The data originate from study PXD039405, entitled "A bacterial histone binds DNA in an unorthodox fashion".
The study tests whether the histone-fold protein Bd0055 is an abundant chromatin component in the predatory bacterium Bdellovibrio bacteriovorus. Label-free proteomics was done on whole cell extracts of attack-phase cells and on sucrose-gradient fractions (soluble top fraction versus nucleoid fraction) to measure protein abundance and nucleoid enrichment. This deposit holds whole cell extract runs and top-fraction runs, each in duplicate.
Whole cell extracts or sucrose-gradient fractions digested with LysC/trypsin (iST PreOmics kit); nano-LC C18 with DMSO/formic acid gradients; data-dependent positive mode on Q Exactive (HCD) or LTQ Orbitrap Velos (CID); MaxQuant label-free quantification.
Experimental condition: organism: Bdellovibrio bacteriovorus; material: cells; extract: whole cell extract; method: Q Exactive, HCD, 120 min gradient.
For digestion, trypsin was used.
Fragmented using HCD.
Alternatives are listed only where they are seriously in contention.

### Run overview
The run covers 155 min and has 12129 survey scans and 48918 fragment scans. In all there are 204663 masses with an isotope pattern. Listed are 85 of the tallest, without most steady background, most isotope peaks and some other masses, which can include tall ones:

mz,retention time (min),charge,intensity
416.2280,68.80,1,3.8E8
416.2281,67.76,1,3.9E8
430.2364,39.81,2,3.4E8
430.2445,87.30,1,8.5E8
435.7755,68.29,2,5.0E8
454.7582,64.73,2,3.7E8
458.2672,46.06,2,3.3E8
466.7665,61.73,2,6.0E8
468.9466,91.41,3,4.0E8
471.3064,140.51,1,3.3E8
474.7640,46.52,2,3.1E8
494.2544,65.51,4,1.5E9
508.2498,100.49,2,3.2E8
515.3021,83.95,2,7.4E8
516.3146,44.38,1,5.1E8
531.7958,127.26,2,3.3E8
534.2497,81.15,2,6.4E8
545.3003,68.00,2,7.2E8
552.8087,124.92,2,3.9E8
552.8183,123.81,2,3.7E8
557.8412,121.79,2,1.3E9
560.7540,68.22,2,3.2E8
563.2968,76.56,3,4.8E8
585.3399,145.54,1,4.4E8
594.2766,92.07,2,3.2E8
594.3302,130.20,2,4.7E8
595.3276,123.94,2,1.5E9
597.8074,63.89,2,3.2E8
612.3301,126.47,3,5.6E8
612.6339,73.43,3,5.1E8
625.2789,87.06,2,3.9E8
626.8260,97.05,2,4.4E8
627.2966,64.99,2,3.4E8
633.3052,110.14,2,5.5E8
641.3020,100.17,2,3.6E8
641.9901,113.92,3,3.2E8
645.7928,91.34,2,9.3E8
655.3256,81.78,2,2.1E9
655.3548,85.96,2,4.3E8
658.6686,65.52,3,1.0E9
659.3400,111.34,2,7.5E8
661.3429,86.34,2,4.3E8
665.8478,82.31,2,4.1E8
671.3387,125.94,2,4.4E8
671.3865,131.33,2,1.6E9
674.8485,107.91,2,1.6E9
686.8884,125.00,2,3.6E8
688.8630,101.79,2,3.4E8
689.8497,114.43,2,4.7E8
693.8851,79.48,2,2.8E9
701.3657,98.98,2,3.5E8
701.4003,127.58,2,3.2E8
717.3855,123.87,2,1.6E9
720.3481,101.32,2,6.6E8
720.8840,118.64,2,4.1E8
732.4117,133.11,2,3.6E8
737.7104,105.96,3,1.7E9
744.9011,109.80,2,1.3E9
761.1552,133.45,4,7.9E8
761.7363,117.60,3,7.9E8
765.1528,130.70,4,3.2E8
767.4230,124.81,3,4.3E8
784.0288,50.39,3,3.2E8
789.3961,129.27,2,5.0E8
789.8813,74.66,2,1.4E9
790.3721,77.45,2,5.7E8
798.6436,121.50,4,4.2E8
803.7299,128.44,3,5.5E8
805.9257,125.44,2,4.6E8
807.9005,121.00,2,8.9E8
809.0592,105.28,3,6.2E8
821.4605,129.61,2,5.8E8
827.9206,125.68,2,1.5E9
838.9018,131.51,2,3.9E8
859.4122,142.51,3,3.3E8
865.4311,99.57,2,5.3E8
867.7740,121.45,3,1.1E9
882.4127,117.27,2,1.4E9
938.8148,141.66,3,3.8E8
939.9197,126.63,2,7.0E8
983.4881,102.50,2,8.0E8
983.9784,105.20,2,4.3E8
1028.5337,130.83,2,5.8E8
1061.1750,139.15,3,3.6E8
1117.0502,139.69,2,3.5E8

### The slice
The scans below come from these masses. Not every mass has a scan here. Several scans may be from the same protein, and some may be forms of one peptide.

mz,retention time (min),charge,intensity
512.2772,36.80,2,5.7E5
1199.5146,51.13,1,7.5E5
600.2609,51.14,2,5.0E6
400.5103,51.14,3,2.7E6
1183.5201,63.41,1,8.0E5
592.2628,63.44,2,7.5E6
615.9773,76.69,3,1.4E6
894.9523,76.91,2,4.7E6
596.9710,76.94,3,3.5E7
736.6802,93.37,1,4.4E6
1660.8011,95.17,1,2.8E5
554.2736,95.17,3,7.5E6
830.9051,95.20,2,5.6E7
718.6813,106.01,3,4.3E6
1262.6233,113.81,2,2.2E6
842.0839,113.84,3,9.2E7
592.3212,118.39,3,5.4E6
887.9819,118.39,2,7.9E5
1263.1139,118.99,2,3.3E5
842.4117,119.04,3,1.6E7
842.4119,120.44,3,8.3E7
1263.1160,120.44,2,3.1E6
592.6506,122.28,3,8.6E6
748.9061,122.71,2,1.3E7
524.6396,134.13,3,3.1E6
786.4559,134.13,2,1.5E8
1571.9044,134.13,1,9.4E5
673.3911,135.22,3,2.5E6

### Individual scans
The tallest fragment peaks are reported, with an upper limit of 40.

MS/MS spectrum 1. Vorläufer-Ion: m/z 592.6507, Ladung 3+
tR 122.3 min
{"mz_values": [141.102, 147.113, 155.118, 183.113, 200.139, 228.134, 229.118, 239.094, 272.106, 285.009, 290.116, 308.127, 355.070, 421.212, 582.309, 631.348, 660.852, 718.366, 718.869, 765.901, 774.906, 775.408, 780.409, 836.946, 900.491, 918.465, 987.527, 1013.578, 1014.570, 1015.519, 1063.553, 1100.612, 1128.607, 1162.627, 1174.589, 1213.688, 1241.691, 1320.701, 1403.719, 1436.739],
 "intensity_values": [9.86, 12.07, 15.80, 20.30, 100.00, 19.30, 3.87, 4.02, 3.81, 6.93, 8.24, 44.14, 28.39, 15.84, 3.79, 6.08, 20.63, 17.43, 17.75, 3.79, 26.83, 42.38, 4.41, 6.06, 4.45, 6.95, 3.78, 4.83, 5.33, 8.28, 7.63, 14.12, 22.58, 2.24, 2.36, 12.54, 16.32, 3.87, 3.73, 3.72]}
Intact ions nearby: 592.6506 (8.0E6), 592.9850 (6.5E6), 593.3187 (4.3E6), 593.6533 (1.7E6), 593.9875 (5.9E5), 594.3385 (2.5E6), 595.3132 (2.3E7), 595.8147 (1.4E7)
Ion assignments: nothing assigned
Possible peptides: no peptide assigned

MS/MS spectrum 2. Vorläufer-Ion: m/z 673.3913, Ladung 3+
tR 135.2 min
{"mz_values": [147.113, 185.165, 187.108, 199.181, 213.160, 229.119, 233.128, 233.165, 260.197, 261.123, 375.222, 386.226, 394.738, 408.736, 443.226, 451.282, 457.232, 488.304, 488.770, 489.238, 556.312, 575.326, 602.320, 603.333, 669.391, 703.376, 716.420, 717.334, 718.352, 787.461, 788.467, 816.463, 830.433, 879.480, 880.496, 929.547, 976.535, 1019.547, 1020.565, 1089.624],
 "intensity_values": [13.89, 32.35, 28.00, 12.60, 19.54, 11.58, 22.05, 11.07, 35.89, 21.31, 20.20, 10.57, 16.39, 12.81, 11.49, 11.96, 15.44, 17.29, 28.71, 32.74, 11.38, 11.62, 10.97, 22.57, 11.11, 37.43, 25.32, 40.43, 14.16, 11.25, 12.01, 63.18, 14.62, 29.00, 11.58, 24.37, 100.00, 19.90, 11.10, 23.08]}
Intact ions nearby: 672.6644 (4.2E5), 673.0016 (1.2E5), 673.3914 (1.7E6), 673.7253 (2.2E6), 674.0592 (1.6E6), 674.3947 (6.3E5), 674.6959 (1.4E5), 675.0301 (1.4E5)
Ion assignments: y1 +K = 147.11 | y2 +I = 260.20 | y3 +D = 375.22 | y4 +I = 488.30 | y5 +D = 603.33 | y6 +L = 716.42 | y7 +Y = 879.48 | y8 +P = 976.54 | y8++ = 488.77 | y9 +L = 1089.62 | b4 = 575.33 | b5 +Q = 703.38 | b6 +L = 816.46 | b6++ = 408.74 | b7 +I = 929.55 | a2 = 233.17 | a6 = 788.47 | int LD = 229.12 | int PY-CO = 233.13 | int PY = 261.12 | int K(cm)QQ = 443.23 | int LDID = 457.23 | int PYLD = 489.24 | int IK(cm)QQ = 556.31 | int PYLDI = 602.32
Possible peptides:
1. FIK(cm)QQLILPYLDIDIK, 70%
From: Isocitrate dehydrogenase [NADP] (icdA, Q6MH39), if the peptide is right

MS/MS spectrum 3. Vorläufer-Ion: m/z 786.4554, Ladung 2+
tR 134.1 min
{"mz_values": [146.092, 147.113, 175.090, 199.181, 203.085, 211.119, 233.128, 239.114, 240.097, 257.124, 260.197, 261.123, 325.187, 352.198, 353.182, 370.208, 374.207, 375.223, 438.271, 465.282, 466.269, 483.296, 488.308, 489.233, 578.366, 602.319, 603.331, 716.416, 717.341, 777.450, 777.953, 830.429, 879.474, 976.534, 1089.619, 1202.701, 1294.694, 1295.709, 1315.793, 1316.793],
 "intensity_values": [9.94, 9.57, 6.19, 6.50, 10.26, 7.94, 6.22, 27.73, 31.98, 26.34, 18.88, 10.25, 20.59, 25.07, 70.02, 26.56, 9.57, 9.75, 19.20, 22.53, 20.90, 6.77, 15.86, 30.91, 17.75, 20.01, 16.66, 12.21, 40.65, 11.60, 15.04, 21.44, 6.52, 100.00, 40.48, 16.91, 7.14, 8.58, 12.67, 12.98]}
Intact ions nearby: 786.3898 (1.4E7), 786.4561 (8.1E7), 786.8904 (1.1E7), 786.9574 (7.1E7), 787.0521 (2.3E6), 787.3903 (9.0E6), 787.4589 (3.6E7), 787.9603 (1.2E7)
Ion assignments: y1 +K = 147.11 | y2 +I = 260.20 | y3 +D = 375.22 | y4 +I = 488.31 | y5 +D = 603.33 | y6 +L = 716.42 | y7 +Y = 879.47 | y8 +P = 976.53 | y9 +L = 1089.62 | y10 +I = 1202.70 | y11 +L = 1315.79 | b2 +QQ = 257.12 | b3 +L = 370.21 | b4 +I = 483.30 | b2-H2O = 239.11 | b2-NH3 = 240.10 | b3-H2O = 352.20 | b3-NH3 = 353.18 | b4-H2O = 465.28 | b4-NH3 = 466.27 | b5-H2O = 578.37 | b11-H2O = 1294.69 | precursor-H2O++ = 777.45 | int PY-CO = 233.13 | int PY = 261.12 | int LPY = 374.21 | int PYLD = 489.23 | int PYLDI = 602.32 | int PYLDID = 717.34 | precursor-H2O++ 13C = 777.95 | y11 13C = 1316.79
Possible peptides:
1. QQLILPYLDIDIK, 99%
From: Isocitrate dehydrogenase [NADP] (icdA, Q6MH39)

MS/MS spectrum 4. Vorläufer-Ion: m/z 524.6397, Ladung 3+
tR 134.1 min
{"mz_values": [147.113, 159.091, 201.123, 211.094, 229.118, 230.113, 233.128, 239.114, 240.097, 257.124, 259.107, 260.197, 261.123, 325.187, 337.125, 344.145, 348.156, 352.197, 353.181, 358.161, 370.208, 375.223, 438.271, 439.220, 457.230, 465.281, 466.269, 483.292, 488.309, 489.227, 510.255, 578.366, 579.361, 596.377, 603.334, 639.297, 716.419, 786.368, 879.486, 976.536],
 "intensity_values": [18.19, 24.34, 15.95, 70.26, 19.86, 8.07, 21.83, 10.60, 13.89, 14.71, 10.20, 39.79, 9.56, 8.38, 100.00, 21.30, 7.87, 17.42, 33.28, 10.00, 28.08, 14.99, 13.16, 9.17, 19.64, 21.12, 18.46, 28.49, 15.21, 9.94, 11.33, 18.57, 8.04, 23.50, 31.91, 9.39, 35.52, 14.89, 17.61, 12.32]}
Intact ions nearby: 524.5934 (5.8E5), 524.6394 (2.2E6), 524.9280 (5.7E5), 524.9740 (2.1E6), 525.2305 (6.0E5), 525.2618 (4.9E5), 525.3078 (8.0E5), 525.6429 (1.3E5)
The same neutral mass as scan 3, in a different charge state and at about the same time. Shared peaks include scan 3's y1, y2, y3, y4, y5, y6, y7 and y8.
Ion assignments: y1 +K = 147.11 | y2 +I = 260.20 | y3 +D = 375.22 | y4 +I = 488.31 | y5 +D = 603.33 | y6 +L = 716.42 | y7 +Y = 879.49 | y8 +P = 976.54 | b2 +QQ = 257.12 | b3 +L = 370.21 | b4 +I = 483.29 | b5 +L = 596.38 | b2-H2O = 239.11 | b2-NH3 = 240.10 | b3-H2O = 352.20 | b3-NH3 = 353.18 | b4-H2O = 465.28 | b4-NH3 = 466.27 | b5-H2O = 578.37 | int LD-CO = 201.12 | int LD = 229.12 | int PY-CO = 233.13 | int PY = 261.12 | int DID = 344.15 | int LDID = 457.23
Possible peptides:
1. QQLILPYLDIDIK, 99%
From: Isocitrate dehydrogenase [NADP] (icdA, Q6MH39)
Probable co-eluting peptide: AMIEDLIFEAYEK, charge 3, m/z 524.59; its peaks: y3 = 439.22 | y4 = 510.26 | y5 = 639.30 | y6 = 786.37

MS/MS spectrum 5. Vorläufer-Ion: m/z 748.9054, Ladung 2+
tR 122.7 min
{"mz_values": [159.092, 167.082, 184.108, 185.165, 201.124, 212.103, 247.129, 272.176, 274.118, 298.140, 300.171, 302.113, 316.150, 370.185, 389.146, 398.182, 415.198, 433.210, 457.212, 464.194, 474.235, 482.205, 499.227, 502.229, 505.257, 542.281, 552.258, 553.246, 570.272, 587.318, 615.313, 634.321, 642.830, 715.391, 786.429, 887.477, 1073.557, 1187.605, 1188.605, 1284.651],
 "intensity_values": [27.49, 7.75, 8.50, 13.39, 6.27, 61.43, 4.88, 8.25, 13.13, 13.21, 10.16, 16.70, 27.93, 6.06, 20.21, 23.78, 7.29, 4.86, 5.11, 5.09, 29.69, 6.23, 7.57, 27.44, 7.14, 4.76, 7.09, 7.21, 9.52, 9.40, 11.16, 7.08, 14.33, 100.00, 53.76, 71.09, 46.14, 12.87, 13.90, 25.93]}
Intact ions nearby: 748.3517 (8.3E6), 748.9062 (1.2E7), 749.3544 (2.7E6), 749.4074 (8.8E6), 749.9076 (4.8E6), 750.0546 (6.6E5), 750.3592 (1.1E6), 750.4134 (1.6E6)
Ion assignments: y4 = 505.26 | y6 +PI = 715.39 | y7 +A = 786.43 | y8 +T = 887.48 | y9 +W = 1073.56 | y10 +N = 1187.61 | y11 +P = 1284.65 | y11++ = 642.83 | y11-NH3++ = 634.32 | a2 = 185.17 | int PN-CO = 184.11 | int PN = 212.10 | int PNW = 398.18 | int PNWT = 499.23 | Imm-W = 159.09 | y10 13C = 1188.61
Possible peptides:
1. LVPNWTAPIC(cam)IGR, 99%
From: Isocitrate dehydrogenase [NADP] (icdA, Q6MH39)

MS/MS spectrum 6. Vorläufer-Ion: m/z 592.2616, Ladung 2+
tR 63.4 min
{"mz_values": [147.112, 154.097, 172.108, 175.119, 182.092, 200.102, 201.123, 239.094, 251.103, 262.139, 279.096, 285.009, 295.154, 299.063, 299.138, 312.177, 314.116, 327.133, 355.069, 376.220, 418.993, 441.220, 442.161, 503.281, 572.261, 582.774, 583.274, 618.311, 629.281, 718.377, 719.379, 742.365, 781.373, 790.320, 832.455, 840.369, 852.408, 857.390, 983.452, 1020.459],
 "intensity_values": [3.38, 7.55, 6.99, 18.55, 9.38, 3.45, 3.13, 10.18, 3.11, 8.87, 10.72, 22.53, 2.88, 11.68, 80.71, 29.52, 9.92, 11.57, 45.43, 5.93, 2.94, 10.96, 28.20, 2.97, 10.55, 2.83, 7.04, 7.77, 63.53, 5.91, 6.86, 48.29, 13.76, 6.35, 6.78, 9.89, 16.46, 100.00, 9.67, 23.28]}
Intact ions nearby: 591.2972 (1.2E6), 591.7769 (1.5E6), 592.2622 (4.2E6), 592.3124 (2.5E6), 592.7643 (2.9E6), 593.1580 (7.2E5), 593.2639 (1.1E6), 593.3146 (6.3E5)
Ion assignments: y1 +R = 175.12 | y2 +H = 312.18 | y3 +E = 441.22 | y4 +M = 572.26 | y5 +G = 629.28 | y6 +L = 742.37 | y7 +D = 857.39 | y8 +Y = 1020.46 | b2 +YY = 327.13 | b3 +D = 442.16 | y2-NH3 = 295.15 | y7-NH3 = 840.37 | a2 = 299.14 | int YD-CO = 251.10 | int YD = 279.10
Possible peptides:
1. YYDLGMEHR, 99%
From: Isocitrate dehydrogenase [NADP] (icdA, Q6MH39)

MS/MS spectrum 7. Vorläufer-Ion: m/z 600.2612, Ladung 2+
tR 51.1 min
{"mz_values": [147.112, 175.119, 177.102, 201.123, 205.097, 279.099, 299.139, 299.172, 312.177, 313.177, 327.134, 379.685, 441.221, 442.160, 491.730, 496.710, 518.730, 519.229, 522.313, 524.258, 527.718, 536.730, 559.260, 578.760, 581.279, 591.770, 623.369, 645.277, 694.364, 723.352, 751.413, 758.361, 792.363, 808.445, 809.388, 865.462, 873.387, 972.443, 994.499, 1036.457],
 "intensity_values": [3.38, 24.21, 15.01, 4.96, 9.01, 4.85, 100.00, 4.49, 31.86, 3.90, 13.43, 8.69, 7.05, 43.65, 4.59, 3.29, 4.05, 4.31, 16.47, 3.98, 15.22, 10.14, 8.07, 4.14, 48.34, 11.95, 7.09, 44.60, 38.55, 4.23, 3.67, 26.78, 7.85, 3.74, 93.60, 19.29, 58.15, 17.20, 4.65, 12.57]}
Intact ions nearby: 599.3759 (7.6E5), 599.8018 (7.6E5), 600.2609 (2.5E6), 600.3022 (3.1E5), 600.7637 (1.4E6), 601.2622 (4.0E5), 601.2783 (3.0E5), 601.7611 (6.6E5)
Compared with scan 6, the neutral mass is about 16.00 Da heavier. Shared peaks include that scan's b2, b3, y1, y2 and y3. Moved by the same mass: that scan's y5 to 645.28, y6 to 758.36, y7 to 873.39, y8 to 1036.46.
Ion assignments: y1 +R = 175.12 | y2 +H = 312.18 | y3 +E = 441.22 | y5 +GM(ox) = 645.28 | y6 +L = 758.36 | y6++ = 379.69 | y7 +D = 873.39 | y8 +Y = 1036.46 | y8++ = 518.73 | b2 +YY = 327.13 | b3 +D = 442.16 | y4-CH4SO = 524.26 | y5-CH4SO = 581.28 | y6-CH4SO = 694.36 | y7-CH4SO = 809.39 | a2 = 299.14 | int YD = 279.10 | y8++ 13C = 519.23
Possible peptides:
1. YYDLGM(ox)EHR, 99%
From: Isocitrate dehydrogenase [NADP] (icdA, Q6MH39)
Probable co-eluting peptide: GFEGGQTPLHR, charge 2, m/z 599.80; its peaks: b2 = 205.10 | y4 = 522.31 | y7 = 808.45 | y8 = 865.46 | y9 = 994.50

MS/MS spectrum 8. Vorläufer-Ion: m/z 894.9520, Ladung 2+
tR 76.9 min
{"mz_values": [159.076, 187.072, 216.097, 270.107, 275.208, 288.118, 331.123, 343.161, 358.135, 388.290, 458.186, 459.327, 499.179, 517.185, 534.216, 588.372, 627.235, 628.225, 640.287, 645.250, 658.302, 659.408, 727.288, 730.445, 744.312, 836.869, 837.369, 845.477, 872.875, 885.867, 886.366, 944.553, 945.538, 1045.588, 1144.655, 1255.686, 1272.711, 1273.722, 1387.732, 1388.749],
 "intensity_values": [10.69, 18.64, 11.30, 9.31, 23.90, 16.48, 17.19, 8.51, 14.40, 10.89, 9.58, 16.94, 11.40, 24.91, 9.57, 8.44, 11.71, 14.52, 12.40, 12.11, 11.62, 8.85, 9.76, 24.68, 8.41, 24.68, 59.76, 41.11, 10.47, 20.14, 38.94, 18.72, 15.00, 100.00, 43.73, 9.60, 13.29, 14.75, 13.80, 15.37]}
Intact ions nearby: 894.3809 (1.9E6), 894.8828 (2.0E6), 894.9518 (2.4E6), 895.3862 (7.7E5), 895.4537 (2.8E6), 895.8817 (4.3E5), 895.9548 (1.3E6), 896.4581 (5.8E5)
Ion assignments: y2 +KK = 275.21 | y3 +I = 388.29 | y4 +A = 459.33 | y5 +E = 588.37 | y6 +A = 659.41 | y7 +A = 730.45 | y8 +D = 845.48 | y9 +V = 944.55 | y10 +T = 1045.59 | y11 +V = 1144.66 | y12 +Q = 1272.71 | y13 +D = 1387.73 | b2 +DA = 187.07 | b3 +T = 288.12 | b5 +ND = 517.19 | b6 +Q = 645.25 | b7 +V = 744.31 | y12-NH3 = 1255.69 | b3-H2O = 270.11 | b5-H2O = 499.18 | b6-H2O = 627.24 | b6-NH3 = 628.23 | b7-NH3 = 727.29 | a2 = 159.08 | int TN = 216.10 | int TND = 331.12 | int DQV = 343.16 | int NDQ = 358.14 | y12 13C = 1273.72
Possible peptides:
1. DATNDQVTVDAAEAIKK, 99%
From: Isocitrate dehydrogenase [NADP] (icdA, Q6MH39)

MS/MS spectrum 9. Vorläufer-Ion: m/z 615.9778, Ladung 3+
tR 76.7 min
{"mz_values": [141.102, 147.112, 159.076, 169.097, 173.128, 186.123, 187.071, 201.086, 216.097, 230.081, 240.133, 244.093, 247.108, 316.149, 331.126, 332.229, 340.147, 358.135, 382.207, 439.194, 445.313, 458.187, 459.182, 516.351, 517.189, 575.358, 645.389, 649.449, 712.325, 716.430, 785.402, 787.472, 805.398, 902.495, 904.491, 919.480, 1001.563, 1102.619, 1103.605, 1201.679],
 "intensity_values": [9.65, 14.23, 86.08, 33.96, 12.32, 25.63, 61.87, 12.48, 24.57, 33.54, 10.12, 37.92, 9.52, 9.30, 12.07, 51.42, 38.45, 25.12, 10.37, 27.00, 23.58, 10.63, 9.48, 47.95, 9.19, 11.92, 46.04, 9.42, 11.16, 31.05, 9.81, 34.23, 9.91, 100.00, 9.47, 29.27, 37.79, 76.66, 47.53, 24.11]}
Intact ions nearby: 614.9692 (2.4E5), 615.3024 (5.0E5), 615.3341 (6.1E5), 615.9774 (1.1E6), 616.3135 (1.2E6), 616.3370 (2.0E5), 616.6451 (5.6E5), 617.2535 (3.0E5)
Against scan 8, the neutral mass is about 57.02 Da heavier. Recurring here: scan 8's b2 and b5. Moved by the same mass: scan 8's y2 to 332.23, y3 to 445.31, y4 to 516.35, y5 to 645.39, y6 to 716.43.
Ion assignments: y1 +K = 147.11 | y2 +K(cam) = 332.23 | y3 +I = 445.31 | y4 +A = 516.35 | y5 +E = 645.39 | y6 +A = 716.43 | y7 +A = 787.47 | y8 +D = 902.50 | y9 +V = 1001.56 | y10 +T = 1102.62 | y11 +V = 1201.68 | b2 +DA = 187.07 | b5 +TND = 517.19 | a2 = 159.08 | int AE = 201.09 | int TN = 216.10 | int DQ = 244.09 | int TVD = 316.15 | int TND = 331.13 | int NDQ = 358.14 | int TNDQ = 459.18
Possible peptides:
1. DATNDQVTVDAAEAIK(cam)K, 85%
From: Isocitrate dehydrogenase [NADP] (icdA, Q6MH39)

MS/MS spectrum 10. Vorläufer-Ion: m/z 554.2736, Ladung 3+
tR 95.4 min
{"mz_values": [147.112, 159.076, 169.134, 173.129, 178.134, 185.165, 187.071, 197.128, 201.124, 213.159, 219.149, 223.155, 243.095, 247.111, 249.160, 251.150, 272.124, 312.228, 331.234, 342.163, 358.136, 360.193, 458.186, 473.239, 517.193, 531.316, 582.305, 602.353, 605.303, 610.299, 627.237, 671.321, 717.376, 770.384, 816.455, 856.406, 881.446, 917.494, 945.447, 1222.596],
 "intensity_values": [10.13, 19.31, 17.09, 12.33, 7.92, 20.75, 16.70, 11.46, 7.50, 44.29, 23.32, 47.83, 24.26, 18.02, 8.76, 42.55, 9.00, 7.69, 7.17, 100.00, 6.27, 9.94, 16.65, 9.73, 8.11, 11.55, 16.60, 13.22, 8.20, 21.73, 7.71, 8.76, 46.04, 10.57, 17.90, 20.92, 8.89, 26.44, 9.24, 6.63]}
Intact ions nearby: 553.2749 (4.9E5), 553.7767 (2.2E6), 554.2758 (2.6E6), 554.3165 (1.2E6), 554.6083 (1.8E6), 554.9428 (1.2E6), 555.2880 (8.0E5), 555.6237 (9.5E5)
Against scan 8, the neutral mass is about 128.09 Da lighter. Recurring here: scan 8's b2 and b5. Shifted by that mass: that scan's y2 to 147.11 (y1 here), y4 to 331.23 (y3 here), y6 to 531.32 (y5 here), y7 to 602.35 (y6 here), y8 to 717.38 (y7 here).
Ion assignments: y1 +K = 147.11 | y3 +AI = 331.23 | y5 +AE = 531.32 | y6 +A = 602.35 | y7 +D = 717.38 | y8 +V = 816.46 | y9 +T = 917.49 | b2 +DA = 187.07 | b5 +TND = 517.19 | b6-H2O = 627.24 | a2 = 159.08 | int AAE = 272.12 | int NDQ = 358.14
Possible peptides:
1. DATNDQVTVDAAEAIK, 99%
From: Isocitrate dehydrogenase [NADP] (icdA, Q6MH39)

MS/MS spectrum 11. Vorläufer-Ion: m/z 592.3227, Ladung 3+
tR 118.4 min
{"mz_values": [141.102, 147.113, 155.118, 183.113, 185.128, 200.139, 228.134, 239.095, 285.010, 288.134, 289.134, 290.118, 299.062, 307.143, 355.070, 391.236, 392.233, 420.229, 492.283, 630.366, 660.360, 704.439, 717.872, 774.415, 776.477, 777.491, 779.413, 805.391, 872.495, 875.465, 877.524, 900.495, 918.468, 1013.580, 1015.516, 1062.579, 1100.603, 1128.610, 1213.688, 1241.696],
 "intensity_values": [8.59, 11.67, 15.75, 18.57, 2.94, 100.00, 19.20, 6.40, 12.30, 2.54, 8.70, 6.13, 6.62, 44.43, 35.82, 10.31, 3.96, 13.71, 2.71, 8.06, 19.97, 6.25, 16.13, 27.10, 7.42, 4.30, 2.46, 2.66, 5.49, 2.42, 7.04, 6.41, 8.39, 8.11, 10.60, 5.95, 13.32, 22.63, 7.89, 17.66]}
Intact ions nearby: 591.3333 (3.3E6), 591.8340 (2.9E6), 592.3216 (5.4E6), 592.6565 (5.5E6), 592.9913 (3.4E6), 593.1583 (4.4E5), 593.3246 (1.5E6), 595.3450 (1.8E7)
Ion assignments: y1 +K = 147.11 | y2 +C(cam) = 307.14 | y3 +I = 420.23 | y5 +PI = 630.37 | y8 +FRE = 1062.58 | y11++ +GTV = 660.36 | y12++ +D = 717.87 | y13++ +L = 774.42 | b2 +NI = 228.13 | y2-H2O = 289.13 | y2-NH3 = 290.12 | a2 = 200.14
Possible peptides:
1. NILDGTVFREPIIC(cam)K, 99%
From: Isocitrate dehydrogenase [NADP] (icdA, Q6MH39)

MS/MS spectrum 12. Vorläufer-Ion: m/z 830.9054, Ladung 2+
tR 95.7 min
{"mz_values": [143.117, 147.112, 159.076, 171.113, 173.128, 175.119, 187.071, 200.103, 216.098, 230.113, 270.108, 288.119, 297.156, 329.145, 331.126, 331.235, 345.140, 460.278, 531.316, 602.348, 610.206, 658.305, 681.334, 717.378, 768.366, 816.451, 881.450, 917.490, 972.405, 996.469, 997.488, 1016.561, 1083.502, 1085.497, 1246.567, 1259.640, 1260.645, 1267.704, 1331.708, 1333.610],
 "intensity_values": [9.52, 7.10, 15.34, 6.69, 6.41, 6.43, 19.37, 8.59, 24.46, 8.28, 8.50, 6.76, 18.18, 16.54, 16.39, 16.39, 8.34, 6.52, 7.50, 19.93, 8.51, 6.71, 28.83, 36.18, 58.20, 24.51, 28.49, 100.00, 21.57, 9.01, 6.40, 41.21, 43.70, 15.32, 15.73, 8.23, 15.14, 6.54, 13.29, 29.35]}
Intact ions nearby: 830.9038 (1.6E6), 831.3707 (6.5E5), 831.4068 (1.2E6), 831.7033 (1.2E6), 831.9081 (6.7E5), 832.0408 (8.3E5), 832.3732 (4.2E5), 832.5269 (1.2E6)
Same neutral mass as scan 10, at another charge and at about the same time. The peaks in common include that scan's b2, y1, y3, y5, y6, y7, y8 and y9.
Ion assignments: y1 +K = 147.11 | y3 +AI = 331.24 | y4 +E = 460.28 | y5 +A = 531.32 | y6 +A = 602.35 | y7 +D = 717.38 | y8 +V = 816.45 | y9 +T = 917.49 | y10 +V = 1016.56 | y12 +DQ = 1259.64 | b2 +DA = 187.07 | b3 +T = 288.12 | b3-H2O = 270.11 | a2 = 159.08 | int TN = 216.10 | int TND = 331.13
Possible peptides:
1. DATNDQVTVDAAEAIK, 99%
From: Isocitrate dehydrogenase [NADP] (icdA, Q6MH39)

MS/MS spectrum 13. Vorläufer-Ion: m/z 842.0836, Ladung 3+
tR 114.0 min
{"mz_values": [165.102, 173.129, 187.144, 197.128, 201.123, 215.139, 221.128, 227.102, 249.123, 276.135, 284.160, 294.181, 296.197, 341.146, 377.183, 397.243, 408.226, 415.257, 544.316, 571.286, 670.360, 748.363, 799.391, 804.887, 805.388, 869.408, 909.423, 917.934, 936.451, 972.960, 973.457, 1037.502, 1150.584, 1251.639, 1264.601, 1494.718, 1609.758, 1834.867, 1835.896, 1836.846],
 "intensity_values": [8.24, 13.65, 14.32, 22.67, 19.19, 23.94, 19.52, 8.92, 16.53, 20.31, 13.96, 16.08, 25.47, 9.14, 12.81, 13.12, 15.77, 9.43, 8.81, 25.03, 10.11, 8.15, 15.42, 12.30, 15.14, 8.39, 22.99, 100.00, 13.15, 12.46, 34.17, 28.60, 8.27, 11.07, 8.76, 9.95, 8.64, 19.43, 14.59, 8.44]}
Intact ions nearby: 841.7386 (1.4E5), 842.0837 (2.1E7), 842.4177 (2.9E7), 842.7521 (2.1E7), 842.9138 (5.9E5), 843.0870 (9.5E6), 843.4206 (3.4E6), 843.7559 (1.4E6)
Ion assignments: y2 +FK = 294.18 | y3 +N = 408.23 | y4 +Y = 571.29 | y5 +V = 670.36 | y6 +E = 799.39 | y7 +H = 936.45 | y8 +T = 1037.50 | y9 +I = 1150.58 | y10 +T = 1251.64 | y13 +GGE = 1494.72 | y14++ +N = 804.89 | y15++ +E = 869.41 | y16 +P = 1834.87 | y16++ = 917.93 | b2 +LT = 215.14 | b4 +VT = 415.26 | y16-NH3++ = 909.42 | y17-H2O++ = 972.96 | y17-NH3++ = 973.46 | b2-H2O = 197.13 | b3-H2O = 296.20 | b4-H2O = 397.24 | b5-H2O = 544.32 | b17-H2O = 1836.85 | a2 = 187.14 | int TV-CO = 173.13 | int TV = 201.12 | int TF-CO = 221.13 | int PE = 227.10 | int TF = 249.12 | int FQ = 276.14 | int PEN = 341.15 | int TFQ = 377.18 | y14++ 13C = 805.39
Possible peptides:
1. LTVTFQPENGGETITHEVYNFK, 99%
From: Isocitrate dehydrogenase [NADP] (icdA, Q6MH39)

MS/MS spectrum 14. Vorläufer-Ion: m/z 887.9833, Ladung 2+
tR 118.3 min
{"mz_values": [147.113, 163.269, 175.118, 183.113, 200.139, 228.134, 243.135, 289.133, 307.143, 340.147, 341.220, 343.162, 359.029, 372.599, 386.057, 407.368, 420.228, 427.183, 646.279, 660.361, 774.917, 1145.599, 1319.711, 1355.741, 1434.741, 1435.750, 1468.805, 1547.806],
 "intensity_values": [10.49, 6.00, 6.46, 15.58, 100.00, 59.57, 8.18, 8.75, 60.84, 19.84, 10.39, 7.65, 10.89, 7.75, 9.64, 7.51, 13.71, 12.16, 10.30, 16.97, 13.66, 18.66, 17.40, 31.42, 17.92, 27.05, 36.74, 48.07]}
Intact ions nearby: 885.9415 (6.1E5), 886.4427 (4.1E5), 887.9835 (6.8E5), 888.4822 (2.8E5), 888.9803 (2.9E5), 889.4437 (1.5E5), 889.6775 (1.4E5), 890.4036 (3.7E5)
Same neutral mass as scan 11, in a different charge state and at about the same time. Shared peaks include scan 11's b2, y1, y2, y3 and y11++.
Ion assignments: y1 +K = 147.11 | y2 +C(cam) = 307.14 | y3 +I = 420.23 | y11 = 1319.71 | y11++ = 660.36 | y12 +D = 1434.74 | b2 +NI = 228.13 | b3 +L = 341.22 | b10 = 1145.60 | b12 +PI = 1355.74 | b13 +I = 1468.81 | y2-H2O = 289.13 | a2 = 200.14 | y12 13C = 1435.75
Possible peptides:
1. NILDGTVFREPIIC(cam)K, 99%
From: Isocitrate dehydrogenase [NADP] (icdA, Q6MH39)

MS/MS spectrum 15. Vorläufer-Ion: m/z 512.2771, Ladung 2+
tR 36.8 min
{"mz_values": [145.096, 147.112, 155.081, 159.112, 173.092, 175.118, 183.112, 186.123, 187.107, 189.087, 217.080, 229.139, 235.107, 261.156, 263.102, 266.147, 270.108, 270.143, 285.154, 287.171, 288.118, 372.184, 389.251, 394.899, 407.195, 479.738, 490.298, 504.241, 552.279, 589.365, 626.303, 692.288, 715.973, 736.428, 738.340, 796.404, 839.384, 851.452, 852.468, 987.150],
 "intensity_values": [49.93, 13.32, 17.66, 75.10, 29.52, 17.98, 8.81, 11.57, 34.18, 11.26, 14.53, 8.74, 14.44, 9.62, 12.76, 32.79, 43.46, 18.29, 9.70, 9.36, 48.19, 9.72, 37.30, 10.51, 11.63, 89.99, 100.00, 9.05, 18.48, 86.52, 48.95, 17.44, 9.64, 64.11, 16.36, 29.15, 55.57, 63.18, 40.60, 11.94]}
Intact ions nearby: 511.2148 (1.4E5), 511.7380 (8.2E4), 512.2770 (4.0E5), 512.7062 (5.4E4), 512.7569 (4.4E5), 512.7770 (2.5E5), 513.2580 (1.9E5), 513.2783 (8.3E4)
Ion assignments: y1 +K = 147.11 | y3 +K(cam)G = 389.25 | y4 +T = 490.30 | y5 +V = 589.37 | y6 +F = 736.43 | y7 +D = 851.45 | b2 +AT = 173.09 | b3 +D = 288.12 | y2-H2O = 186.12 | y2-NH3 = 187.11 | b2-H2O = 155.08 | b3-H2O = 270.11 | a2 = 145.10 | int TD-CO = 189.09 | int TD = 217.08 | int DF-CO = 235.11 | int DF = 263.10 | int TK(cam) = 287.17
Possible peptides:
1. ATDFVTK(cam)GK, 65%
2. ATDFVTKGK(cam), 10%
The site of the modification is ambiguous.
From: Isocitrate dehydrogenase [NADP] (icdA, Q6MH39), if the peptide is right

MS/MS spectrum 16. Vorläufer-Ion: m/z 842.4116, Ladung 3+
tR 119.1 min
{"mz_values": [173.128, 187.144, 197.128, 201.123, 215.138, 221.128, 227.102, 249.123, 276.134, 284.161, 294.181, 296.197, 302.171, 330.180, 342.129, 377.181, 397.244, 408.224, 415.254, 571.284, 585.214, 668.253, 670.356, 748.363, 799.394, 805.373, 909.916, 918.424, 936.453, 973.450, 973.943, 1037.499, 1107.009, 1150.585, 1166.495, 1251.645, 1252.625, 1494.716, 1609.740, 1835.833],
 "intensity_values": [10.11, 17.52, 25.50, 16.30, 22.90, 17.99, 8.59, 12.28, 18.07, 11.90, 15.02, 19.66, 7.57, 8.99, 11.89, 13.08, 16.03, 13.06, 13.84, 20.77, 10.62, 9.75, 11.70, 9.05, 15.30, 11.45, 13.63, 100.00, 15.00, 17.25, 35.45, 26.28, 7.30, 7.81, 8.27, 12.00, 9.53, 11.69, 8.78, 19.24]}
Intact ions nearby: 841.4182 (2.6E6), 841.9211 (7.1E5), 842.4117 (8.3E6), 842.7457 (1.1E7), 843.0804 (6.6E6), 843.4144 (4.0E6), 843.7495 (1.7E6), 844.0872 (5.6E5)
Against scan 13, this peptide measures about 0.98 Da heavier. Recurring here: scan 13's y4, y5, y6, y7, y8, y9, y10 and y13. Moved by the same mass, divided by the ion's charge: scan 13's y14++ to 805.37, y16 to 1835.83, y16++ to 918.42.
Ion assignments: y2 +FK = 294.18 | y3 +N = 408.22 | y4 +Y = 571.28 | y5 +V = 670.36 | y6 +E = 799.39 | y7 +H = 936.45 | y8 +T = 1037.50 | y9 +I = 1150.59 | y10 +T = 1251.65 | y13 +GGE = 1494.72 | y14 +N(deam) = 1609.74 | y14++ = 805.37 | y16 +PE = 1835.83 | y16++ = 918.42 | b2 +LT = 215.14 | b4 +VT = 415.25 | y16-NH3++ = 909.92 | y17-H2O++ = 973.45 | y17-NH3++ = 973.94 | b2-H2O = 197.13 | b3-H2O = 296.20 | b4-H2O = 397.24 | a2 = 187.14 | int TV-CO = 173.13 | int TV = 201.12 | int TF-CO = 221.13 | int PE = 227.10 | int TF = 249.12 | int FQ = 276.13 | int TVT-H2O = 284.16 | int TVT = 302.17 | int PEN(deam) = 342.13 | int TFQ = 377.18 | int PEN(deam)GGE = 585.21
Possible peptides:
1. LTVTFQPEN(deam)GGETITHEVYNFK, 95%
From: Isocitrate dehydrogenase [NADP] (icdA, Q6MH39)

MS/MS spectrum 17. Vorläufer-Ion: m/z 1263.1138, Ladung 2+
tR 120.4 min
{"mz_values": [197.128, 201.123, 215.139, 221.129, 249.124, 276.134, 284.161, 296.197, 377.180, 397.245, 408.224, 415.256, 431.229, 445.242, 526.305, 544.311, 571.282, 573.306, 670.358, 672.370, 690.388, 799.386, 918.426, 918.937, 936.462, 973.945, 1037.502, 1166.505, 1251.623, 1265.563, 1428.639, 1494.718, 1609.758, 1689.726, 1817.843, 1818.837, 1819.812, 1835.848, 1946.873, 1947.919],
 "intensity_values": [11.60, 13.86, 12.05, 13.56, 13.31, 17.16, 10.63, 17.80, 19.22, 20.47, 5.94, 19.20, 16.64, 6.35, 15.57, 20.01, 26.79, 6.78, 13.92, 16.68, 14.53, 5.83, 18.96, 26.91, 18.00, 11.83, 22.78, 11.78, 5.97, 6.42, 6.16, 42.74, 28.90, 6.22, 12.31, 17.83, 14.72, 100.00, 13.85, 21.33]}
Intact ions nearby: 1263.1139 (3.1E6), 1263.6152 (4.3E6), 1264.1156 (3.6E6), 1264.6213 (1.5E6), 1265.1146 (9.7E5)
Same neutral mass as scan 16, in a different charge state. Shared peaks include scan 16's y6, y7, y8, y10, y13, y14, y16 and y16++.
Ion assignments: y3 +NFK = 408.22 | y4 +Y = 571.28 | y5 +V = 670.36 | y6 +E = 799.39 | y7 +H = 936.46 | y8 +T = 1037.50 | y10 +TI = 1251.62 | y13 +GGE = 1494.72 | y14 +N(deam) = 1609.76 | y16 +PE = 1835.85 | y16++ = 918.43 | b2 +LT = 215.14 | b4 +VT = 415.26 | b6 +FQ = 690.39 | y16-H2O = 1817.84 | y16-NH3 = 1818.84 | y17-NH3 = 1946.87 | y17-NH3++ = 973.95 | b2-H2O = 197.13 | b3-H2O = 296.20 | b4-H2O = 397.25 | b5-H2O = 544.31 | b6-H2O = 672.37 | int TV = 201.12 | int TF-CO = 221.13 | int TF = 249.12 | int FQ = 276.13 | int TFQ = 377.18
Possible peptides:
1. LTVTFQPEN(deam)GGETITHEVYNFK, 90%
From: Isocitrate dehydrogenase [NADP] (icdA, Q6MH39)

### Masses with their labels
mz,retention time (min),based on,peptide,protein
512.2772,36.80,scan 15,ATDFVTK(cam)GK (uncertain),"icdA, if the peptide is right"
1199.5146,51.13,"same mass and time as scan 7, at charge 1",YYDLGM(ox)EHR,icdA
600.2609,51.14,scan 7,YYDLGM(ox)EHR,icdA
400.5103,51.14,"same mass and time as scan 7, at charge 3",YYDLGM(ox)EHR,icdA
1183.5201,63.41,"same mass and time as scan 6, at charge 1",YYDLGMEHR,icdA
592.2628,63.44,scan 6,YYDLGMEHR,icdA
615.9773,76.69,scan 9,DATNDQVTVDAAEAIK(cam)K,icdA
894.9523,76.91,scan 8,DATNDQVTVDAAEAIKK,icdA
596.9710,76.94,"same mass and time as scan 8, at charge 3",DATNDQVTVDAAEAIKK,icdA
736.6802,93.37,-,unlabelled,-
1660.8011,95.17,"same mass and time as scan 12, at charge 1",DATNDQVTVDAAEAIK,icdA
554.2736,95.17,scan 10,DATNDQVTVDAAEAIK,icdA
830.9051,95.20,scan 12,DATNDQVTVDAAEAIK,icdA
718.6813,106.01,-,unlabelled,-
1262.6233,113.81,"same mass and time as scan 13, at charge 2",LTVTFQPENGGETITHEVYNFK,icdA
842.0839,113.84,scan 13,LTVTFQPENGGETITHEVYNFK,icdA
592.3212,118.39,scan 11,NILDGTVFREPIIC(cam)K,icdA
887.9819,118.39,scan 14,NILDGTVFREPIIC(cam)K,icdA
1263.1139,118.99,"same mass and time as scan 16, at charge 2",LTVTFQPEN(deam)GGETITHEVYNFK,icdA
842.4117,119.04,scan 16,LTVTFQPEN(deam)GGETITHEVYNFK,icdA
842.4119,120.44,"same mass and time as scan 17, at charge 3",LTVTFQPEN(deam)GGETITHEVYNFK,icdA
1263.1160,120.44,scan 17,LTVTFQPEN(deam)GGETITHEVYNFK,icdA
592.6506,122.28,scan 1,unlabelled,-
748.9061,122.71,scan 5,LVPNWTAPIC(cam)IGR,icdA
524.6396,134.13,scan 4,QQLILPYLDIDIK,icdA
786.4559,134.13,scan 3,QQLILPYLDIDIK,icdA
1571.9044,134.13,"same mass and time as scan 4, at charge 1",QQLILPYLDIDIK,icdA
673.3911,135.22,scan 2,FIK(cm)QQLILPYLDIDIK (uncertain),"icdA, if the peptide is right"

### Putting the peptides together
- Scans 3, 4, 5, 6, 7, 8, 9, 10, 11, 12, 13, 14, 16 and 17: 7 peptides of Isocitrate dehydrogenase [NADP] (icdA, Q6MH39). These scans cover residues 28-66, 101-115, 120-132 and 152-173 of its 409 residues. Scans 2 and 15 may belong here too.